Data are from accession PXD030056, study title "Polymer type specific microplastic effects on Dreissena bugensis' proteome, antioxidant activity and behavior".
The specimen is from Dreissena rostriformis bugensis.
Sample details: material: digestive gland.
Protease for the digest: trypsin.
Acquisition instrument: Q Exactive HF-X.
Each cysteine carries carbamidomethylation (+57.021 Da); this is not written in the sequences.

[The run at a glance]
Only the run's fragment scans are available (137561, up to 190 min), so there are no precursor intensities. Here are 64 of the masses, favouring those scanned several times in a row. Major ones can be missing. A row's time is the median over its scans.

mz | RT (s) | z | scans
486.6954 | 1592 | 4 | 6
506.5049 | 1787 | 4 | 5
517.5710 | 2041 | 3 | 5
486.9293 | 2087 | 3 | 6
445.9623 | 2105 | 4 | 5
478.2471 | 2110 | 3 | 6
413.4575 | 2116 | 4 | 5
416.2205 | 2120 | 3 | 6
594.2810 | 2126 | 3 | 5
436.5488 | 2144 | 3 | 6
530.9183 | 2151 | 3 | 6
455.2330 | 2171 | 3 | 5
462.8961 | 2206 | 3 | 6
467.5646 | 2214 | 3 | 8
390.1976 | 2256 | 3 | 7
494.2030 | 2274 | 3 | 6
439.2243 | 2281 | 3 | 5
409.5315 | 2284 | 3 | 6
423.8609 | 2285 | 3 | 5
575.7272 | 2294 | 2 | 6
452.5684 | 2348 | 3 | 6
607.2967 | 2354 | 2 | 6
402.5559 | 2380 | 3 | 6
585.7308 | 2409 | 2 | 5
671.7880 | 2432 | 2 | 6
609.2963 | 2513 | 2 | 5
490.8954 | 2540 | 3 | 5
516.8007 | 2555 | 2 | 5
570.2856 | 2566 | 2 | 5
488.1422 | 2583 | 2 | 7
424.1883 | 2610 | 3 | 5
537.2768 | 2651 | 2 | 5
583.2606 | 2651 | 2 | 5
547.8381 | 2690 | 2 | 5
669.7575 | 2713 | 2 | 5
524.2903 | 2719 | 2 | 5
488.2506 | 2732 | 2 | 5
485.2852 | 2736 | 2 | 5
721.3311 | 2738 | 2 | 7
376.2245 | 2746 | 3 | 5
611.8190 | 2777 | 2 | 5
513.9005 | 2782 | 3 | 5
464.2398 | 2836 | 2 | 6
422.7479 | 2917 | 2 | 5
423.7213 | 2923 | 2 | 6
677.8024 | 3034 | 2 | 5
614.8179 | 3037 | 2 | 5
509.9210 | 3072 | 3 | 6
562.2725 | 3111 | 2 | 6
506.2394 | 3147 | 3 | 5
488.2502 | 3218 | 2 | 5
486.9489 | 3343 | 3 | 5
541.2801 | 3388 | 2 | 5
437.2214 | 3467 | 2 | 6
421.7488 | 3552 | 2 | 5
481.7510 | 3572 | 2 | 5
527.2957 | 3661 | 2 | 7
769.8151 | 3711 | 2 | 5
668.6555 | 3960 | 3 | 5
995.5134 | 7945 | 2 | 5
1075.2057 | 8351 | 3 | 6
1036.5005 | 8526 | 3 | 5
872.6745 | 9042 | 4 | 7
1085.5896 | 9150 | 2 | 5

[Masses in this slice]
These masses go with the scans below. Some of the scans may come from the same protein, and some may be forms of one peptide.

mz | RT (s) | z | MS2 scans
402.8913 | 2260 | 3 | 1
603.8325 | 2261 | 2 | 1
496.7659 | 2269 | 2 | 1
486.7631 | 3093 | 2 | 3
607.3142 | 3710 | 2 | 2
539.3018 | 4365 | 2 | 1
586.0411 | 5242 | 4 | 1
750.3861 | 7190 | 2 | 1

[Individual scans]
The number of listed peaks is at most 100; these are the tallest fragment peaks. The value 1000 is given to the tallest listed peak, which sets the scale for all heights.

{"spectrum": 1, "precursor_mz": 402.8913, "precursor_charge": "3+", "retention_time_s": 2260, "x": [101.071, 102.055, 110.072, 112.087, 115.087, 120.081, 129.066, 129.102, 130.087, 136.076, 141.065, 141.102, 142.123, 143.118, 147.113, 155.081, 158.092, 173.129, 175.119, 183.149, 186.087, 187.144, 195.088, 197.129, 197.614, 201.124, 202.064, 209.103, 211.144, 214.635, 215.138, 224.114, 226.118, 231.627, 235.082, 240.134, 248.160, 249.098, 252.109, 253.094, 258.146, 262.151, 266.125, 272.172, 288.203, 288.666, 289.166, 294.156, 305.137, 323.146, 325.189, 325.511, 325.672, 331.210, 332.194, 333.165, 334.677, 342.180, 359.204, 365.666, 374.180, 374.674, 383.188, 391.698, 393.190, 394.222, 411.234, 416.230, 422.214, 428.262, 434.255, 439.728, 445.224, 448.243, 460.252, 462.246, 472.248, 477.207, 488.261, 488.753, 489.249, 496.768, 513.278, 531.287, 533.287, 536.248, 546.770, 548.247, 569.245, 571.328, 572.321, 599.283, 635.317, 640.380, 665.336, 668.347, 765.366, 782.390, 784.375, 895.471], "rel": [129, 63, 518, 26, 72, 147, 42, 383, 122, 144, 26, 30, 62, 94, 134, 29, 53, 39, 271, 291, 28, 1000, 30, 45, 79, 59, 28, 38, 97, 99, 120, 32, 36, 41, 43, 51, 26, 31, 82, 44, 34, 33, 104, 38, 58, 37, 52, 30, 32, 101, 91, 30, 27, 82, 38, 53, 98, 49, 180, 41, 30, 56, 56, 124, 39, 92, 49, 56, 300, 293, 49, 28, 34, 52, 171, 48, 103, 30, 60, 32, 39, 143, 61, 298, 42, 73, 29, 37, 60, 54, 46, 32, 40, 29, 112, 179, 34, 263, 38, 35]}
Matched peaks: 175.12 y1 +R | 262.15 y2 +S | 359.20 y3 +P | 460.25 y4 +T | 531.29 y5 +A | 668.35 y6 +H | 334.68 y6²⁺ | 782.39 y7 +N | 391.70 y7²⁺ | 895.47 y8 +I | 448.24 y8²⁺ | 496.77 y9²⁺ +P | 215.14 b2 +TI | 158.09 y1-NH3 | 342.18 y3-NH3 | 513.28 y5-H2O | 325.67 y6-H2O²⁺ | 765.37 y7-NH3 | 383.19 y7-NH3²⁺ | 439.73 y8-NH3²⁺ | 197.13 b2-H2O | 187.14 a2 | 183.15 IP-CO internal | 209.10 HA internal | 211.14 IP internal | 224.11 NH-CO internal | 252.11 NH internal | 323.15 NHA internal | 325.19 PIN internal | 462.25 PINH internal | 110.07 immonium H | 112.09 immonium R-NH3
Top hit: TIPINHATPSR - very strong, 99%
From: formyltetrahydrofolate dehydrogenase (DPMN_000340, A0A9D4RPE9, Dreissena polymorpha)
Probable second peptide in the scan: KGHAVGDIPGVR (3+, m/z 402.56): 331.21 y3 | 394.22 b4 | 428.26 y4 | 665.34 b7

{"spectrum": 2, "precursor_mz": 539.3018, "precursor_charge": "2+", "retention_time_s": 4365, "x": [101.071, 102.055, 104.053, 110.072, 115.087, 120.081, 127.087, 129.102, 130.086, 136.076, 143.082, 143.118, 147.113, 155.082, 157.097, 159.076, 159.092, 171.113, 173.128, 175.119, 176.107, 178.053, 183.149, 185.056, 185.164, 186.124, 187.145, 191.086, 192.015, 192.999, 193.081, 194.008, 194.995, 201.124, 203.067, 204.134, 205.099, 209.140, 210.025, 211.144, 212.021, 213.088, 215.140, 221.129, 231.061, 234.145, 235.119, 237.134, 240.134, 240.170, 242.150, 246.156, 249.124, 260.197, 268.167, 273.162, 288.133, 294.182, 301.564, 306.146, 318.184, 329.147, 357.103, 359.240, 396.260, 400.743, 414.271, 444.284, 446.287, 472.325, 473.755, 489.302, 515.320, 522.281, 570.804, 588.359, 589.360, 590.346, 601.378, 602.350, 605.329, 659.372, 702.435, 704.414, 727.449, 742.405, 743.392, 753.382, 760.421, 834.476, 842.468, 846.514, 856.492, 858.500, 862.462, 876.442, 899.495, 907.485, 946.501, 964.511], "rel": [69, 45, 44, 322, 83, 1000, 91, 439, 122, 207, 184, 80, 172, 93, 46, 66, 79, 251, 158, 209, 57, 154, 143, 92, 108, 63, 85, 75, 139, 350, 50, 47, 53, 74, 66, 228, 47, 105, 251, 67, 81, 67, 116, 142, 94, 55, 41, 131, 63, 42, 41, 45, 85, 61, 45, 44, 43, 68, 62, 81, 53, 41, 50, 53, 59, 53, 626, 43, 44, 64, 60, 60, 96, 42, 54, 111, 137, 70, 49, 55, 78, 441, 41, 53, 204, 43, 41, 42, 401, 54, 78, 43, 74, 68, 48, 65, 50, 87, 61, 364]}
Matched peaks: 147.11 y1 +K | 204.13 y2 +G | 414.27 y4 +PI | 515.32 y5 +T | 602.35 y6 +S | 659.37 y7 +G | 760.42 y8 +T | 907.49 y9 +F | 964.51 y10 +G | 171.11 b2 +IG | 318.18 b3 +F | 129.10 y1-H2O | 130.09 y1-NH3 | 186.12 y2-H2O | 396.26 y4-H2O | 742.41 y8-H2O | 743.39 y8-NH3 | 946.50 y10-H2O | 473.76 y10-H2O²⁺ | 143.12 a2 | 268.17 PIG internal | 288.13 GFT-H2O internal | 306.15 GFT internal | 120.08 immonium F
Top hit: IGFTGSTPIGK - very strong, 99%
From: formyltetrahydrofolate dehydrogenase (DPMN_000340, A0A9D4RPE9, Dreissena polymorpha)

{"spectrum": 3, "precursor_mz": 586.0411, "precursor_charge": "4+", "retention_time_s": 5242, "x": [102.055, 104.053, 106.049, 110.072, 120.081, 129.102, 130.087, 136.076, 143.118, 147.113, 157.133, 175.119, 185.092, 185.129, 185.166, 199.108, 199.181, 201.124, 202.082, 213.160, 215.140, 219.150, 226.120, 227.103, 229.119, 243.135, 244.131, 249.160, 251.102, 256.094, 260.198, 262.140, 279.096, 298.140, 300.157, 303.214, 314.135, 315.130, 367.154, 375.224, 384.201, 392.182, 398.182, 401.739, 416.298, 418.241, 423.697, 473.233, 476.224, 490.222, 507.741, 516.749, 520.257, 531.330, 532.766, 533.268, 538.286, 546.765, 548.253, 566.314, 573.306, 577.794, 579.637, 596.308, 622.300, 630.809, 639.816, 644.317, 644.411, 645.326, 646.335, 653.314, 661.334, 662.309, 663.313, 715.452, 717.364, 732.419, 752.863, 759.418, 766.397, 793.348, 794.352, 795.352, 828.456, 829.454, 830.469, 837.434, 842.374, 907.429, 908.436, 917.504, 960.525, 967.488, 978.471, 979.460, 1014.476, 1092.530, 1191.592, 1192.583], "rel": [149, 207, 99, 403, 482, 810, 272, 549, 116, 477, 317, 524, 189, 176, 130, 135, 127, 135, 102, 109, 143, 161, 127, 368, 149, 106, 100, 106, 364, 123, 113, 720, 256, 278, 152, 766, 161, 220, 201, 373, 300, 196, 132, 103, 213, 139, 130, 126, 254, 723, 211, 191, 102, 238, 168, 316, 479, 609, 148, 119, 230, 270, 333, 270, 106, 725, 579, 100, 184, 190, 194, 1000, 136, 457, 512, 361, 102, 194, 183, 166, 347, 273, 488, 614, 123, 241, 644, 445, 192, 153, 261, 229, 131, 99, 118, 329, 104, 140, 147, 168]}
Matched peaks: 147.11 y1 +K | 262.14 y2 +D | 375.22 y3 +L | 538.29 y4 +Y | 653.31 y5 +D | 766.40 y6 +L | 837.43 y7 +A | 384.20 b3 +FVH | 842.37 b7 | 490.22 b8²⁺ +H | 1092.53 b9 +L | 546.77 b9²⁺ | 1191.59 b10 +V | 639.82 b11²⁺ +S | 752.86 b13²⁺ +PE | 129.10 y1-H2O | 130.09 y1-NH3 | 244.13 y2-H2O | 630.81 b11-H2O²⁺ | 219.15 a2 | 298.14 PEA internal | 300.16 ALD internal | 314.14 SPE internal | 392.18 LDY internal | 102.06 immonium E | 110.07 immonium H | 120.08 immonium F | 136.08 immonium Y
Top hit: FVHSENQHLVSPEALDYLDK - very strong, 99%
From: non-specific serine/threonine protein kinase (DPMN_177961, A0A9D4EC00, Dreissena polymorpha)

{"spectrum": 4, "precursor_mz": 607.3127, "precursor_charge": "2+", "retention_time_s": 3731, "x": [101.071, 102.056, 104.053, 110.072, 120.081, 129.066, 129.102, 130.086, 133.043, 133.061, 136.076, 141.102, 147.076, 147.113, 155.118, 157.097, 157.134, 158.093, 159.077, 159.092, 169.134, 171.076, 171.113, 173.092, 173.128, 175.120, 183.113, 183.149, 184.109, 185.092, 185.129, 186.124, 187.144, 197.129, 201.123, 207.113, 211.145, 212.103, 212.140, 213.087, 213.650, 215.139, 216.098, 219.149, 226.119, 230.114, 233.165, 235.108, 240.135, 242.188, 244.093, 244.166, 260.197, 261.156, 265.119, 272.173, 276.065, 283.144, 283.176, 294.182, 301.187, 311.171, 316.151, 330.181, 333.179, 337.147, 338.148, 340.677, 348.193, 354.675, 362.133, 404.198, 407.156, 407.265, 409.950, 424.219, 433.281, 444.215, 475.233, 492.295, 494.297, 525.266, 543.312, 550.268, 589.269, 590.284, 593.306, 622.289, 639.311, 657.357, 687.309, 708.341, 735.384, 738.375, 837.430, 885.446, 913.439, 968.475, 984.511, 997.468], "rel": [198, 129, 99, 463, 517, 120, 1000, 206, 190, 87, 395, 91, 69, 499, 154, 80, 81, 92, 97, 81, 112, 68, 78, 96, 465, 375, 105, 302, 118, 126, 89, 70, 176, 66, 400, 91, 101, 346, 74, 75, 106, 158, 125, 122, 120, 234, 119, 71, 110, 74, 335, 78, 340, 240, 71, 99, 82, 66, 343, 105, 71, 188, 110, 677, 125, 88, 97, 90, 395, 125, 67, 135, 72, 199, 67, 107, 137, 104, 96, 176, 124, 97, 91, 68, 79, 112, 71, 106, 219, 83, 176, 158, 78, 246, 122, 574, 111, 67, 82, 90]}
Matched peaks: 147.11 y1 +K | 261.16 y2 +N | 424.22 y3 +Y | 525.27 y4 +T | 639.31 y5 +N | 738.38 y6 +V | 885.45 y7 +F | 984.51 y8 +V | 129.07 b2 +AG | 230.11 b3 +T | 129.10 y1-H2O | 130.09 y1-NH3 | 622.29 y5-NH3 | 212.10 b3-H2O | 311.17 b4-H2O | 101.07 a2 | 330.18 TVF-H2O internal | 348.19 TVF internal | 120.08 immonium F | 136.08 immonium Y
Top hit: AGTVFVNTYNK - very strong, 99%
From: formyltetrahydrofolate dehydrogenase (DPMN_000340, A0A9D4RPE9, Dreissena polymorpha)

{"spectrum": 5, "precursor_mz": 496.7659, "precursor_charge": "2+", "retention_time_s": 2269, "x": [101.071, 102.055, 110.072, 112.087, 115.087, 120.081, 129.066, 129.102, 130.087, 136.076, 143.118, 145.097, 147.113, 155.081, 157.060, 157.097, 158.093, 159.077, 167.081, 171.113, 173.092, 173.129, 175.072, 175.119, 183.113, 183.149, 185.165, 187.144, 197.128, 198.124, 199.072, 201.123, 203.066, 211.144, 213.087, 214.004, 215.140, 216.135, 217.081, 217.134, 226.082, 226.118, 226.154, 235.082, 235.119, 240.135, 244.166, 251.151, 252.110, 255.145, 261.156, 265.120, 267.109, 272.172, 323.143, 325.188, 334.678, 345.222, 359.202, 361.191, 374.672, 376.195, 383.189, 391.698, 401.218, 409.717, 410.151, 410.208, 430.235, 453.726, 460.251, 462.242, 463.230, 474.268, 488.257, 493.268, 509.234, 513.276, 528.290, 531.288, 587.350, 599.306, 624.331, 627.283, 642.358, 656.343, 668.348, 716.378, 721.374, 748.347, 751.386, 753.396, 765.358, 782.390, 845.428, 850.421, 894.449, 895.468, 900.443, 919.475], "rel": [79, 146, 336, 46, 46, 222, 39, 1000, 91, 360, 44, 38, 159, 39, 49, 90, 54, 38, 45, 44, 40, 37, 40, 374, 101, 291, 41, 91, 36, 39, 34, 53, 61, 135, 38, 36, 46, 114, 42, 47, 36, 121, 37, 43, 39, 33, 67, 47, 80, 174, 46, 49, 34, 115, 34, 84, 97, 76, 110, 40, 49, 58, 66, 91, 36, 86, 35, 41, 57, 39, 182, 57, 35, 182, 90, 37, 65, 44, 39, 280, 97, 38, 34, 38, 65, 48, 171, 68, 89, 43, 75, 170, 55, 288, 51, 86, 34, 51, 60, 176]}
Relative to scan 1, the neutral mass is about 214.13 Da lighter. The peaks in common include that scan's y3, y4, y5, y6, y6²⁺, y7, y7²⁺ and y8.
Matched peaks: 175.12 y1 +R | 359.20 y3 +PS | 460.25 y4 +T | 531.29 y5 +A | 668.35 y6 +H | 334.68 y6²⁺ | 782.39 y7 +N | 391.70 y7²⁺ | 895.47 y8 +I | 211.14 b2 +PI | 325.19 b3 +N | 462.24 b4 +H | 409.72 b8²⁺ | 158.09 y1-NH3 | 513.28 y5-H2O | 765.36 y7-NH3 | 383.19 y7-NH3²⁺ | 183.15 a2 | 488.26 parent-NH3²⁺ | 323.14 NHA internal | 110.07 immonium H | 112.09 immonium R-NH3
Top hit: PINHATPSR - strong, 95%
From: formyltetrahydrofolate dehydrogenase (DPMN_000340, A0A9D4RPE9, Dreissena polymorpha)

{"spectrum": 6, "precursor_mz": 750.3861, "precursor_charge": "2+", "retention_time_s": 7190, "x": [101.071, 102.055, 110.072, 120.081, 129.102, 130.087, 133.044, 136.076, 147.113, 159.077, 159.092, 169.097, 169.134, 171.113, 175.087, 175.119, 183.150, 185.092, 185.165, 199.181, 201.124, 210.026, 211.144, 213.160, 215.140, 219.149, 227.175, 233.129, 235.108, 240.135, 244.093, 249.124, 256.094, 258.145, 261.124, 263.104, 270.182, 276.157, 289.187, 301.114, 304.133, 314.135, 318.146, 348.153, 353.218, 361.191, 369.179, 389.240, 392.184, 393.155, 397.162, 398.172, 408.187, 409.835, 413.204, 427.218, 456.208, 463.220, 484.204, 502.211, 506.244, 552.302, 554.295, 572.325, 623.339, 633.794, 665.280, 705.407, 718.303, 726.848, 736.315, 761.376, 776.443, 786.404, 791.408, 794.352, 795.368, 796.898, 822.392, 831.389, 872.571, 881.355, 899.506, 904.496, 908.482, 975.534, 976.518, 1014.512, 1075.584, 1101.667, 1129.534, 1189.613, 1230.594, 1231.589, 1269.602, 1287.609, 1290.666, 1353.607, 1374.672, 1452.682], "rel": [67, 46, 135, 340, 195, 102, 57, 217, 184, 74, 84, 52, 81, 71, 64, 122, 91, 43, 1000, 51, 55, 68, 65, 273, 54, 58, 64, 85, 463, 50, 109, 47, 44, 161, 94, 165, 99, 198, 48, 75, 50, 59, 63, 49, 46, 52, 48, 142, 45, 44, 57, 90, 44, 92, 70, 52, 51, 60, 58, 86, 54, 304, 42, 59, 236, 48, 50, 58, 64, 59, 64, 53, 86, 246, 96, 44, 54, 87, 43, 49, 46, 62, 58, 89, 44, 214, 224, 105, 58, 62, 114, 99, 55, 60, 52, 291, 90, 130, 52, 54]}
Matched peaks: 147.11 y1 +K | 276.16 y2 +E | 389.24 y3 +I | 552.30 y4 +Y | 623.34 y5 +A | 786.40 y6 +Y | 1014.51 y8 +DL | 1129.53 y9 +D | 1230.59 y10 +T | 1287.61 y11 +G | 213.16 b2 +VL | 270.18 b3 +G | 129.10 y1-H2O | 130.09 y1-NH3 | 258.15 y2-H2O | 1269.60 y11-H2O | 353.22 b4-H2O | 185.17 a2 | 392.18 DLY internal | 398.17 YAY internal | 463.22 DLYA internal | 102.06 immonium E | 136.08 immonium Y | 1231.59 y10+i
Top hit: VLGTDDLYAYIEK - very strong, 99%
From: non-specific serine/threonine protein kinase (DPMN_177961, A0A9D4EC00, Dreissena polymorpha)
Probable second peptide in the scan: DFAGPYFVSEDDMAFGRPTK (3+, m/z 750.68): 263.10 b2 | 705.41 y6 | 776.44 y7 | 1353.61 y12 | 1452.68 y13

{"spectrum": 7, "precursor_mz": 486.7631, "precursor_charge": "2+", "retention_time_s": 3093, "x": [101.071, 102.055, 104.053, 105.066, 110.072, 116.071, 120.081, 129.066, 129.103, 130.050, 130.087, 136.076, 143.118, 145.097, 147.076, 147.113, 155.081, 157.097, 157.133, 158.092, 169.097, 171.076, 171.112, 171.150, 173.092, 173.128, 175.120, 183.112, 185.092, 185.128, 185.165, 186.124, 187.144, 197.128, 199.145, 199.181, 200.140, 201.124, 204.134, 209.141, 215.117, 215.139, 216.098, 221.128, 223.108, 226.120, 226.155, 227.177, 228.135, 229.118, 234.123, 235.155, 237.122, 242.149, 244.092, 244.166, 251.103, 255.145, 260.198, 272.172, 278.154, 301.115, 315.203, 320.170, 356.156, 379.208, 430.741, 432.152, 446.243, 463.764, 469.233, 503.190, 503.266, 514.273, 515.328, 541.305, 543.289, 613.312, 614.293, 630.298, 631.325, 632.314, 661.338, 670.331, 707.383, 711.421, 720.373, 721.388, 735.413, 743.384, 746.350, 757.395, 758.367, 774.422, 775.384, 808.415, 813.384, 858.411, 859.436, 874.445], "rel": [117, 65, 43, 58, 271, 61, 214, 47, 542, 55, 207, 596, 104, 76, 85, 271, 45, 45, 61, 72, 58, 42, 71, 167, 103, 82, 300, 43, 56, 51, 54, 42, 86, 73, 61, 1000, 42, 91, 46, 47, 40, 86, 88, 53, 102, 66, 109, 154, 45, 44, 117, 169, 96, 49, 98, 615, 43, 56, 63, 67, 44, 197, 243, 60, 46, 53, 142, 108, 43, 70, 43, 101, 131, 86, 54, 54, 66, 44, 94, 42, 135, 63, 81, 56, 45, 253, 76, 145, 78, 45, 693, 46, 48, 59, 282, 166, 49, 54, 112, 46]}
Matched peaks: 147.11 y1 +K | 244.17 y2 +P | 315.20 y3 +A | 446.24 y4 +M | 503.27 y5 +G | 631.33 y6 +Q | 746.35 y7 +D | 859.44 y8 +I | 227.18 b2 +LI | 129.10 y1-H2O | 130.09 y1-NH3 | 226.16 y2-H2O | 614.29 y6-NH3 | 199.18 a2 | 301.12 DQG internal | 432.15 DQGM internal | 101.07 immonium Q | 104.05 immonium M
Top hit: LIDQGMAPK - very strong, 99%
From: formyltetrahydrofolate dehydrogenase (DPMN_000340, A0A9D4RPE9, Dreissena polymorpha)

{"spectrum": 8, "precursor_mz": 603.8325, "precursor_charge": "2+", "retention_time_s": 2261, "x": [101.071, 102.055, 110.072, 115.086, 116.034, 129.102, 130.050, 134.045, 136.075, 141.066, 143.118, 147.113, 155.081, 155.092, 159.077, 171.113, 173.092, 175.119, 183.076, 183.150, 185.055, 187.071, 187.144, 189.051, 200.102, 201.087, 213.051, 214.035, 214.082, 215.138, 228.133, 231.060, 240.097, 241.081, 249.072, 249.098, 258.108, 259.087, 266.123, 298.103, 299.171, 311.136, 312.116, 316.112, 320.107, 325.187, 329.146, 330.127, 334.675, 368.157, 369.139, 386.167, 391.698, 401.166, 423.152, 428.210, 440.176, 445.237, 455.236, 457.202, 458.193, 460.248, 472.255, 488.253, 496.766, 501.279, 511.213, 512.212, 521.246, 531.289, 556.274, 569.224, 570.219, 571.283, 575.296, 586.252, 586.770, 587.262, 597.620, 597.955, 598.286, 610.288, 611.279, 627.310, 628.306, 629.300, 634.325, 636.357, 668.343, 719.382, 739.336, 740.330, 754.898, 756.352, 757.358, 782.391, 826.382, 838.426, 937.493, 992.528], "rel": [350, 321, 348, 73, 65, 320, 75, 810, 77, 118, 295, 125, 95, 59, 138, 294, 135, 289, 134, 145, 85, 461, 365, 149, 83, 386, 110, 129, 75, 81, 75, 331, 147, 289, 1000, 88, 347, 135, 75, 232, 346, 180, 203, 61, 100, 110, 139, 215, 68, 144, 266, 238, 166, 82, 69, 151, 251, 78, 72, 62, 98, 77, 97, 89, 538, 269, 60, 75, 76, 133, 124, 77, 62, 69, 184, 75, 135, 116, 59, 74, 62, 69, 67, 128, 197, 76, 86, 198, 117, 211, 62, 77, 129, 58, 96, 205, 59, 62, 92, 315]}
The same neutral mass as scan 1, at another charge and at about the same time. The peaks in common include that scan's y1, y4, y5, y6, y6²⁺, y7, y7²⁺ and y9²⁺.
Matched peaks: 175.12 y1 +R | 460.25 y4 +TPS | 531.29 y5 +A | 668.34 y6 +H | 334.68 y6²⁺ | 782.39 y7 +N | 391.70 y7²⁺ | 992.53 y9 +PI | 496.77 y9²⁺ | 215.14 b2 +TI | 488.25 y9-NH3²⁺ | 187.14 a2 | 110.07 immonium H
Top hit: TIPINHATPSR - very strong, 99%
From: formyltetrahydrofolate dehydrogenase (DPMN_000340, A0A9D4RPE9, Dreissena polymorpha)

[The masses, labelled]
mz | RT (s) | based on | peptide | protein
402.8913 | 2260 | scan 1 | TIPINHATPSR | formyltetrahydrofolate dehydrogenase (A0A9D4RPE9)
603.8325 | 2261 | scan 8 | TIPINHATPSR | formyltetrahydrofolate dehydrogenase (A0A9D4RPE9)
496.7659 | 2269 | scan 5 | PINHATPSR | formyltetrahydrofolate dehydrogenase (A0A9D4RPE9)
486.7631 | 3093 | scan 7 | LIDQGMAPK | formyltetrahydrofolate dehydrogenase (A0A9D4RPE9)
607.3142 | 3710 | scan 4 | AGTVFVNTYNK | formyltetrahydrofolate dehydrogenase (A0A9D4RPE9)
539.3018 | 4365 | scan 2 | IGFTGSTPIGK | formyltetrahydrofolate dehydrogenase (A0A9D4RPE9)
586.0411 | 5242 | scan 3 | FVHSENQHLVSPEALDYLDK | non-specific serine/threonine protein kinase (A0A9D4EC00)
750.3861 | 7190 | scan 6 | VLGTDDLYAYIEK | non-specific serine/threonine protein kinase (A0A9D4EC00)

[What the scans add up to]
- Scans 1, 2, 4, 5, 7 and 8: 5 peptides of formyltetrahydrofolate dehydrogenase (DPMN_000340, A0A9D4RPE9, Dreissena polymorpha). These scans cover residues 461-469, 821-831, 923-933 and 1132-1142 of its 1181 residues.
- Scans 3 and 6: 2 peptides of non-specific serine/threonine protein kinase (DPMN_177961, A0A9D4EC00, Dreissena polymorpha). These scans cover residues 191-203 and 227-246 of its 302 residues.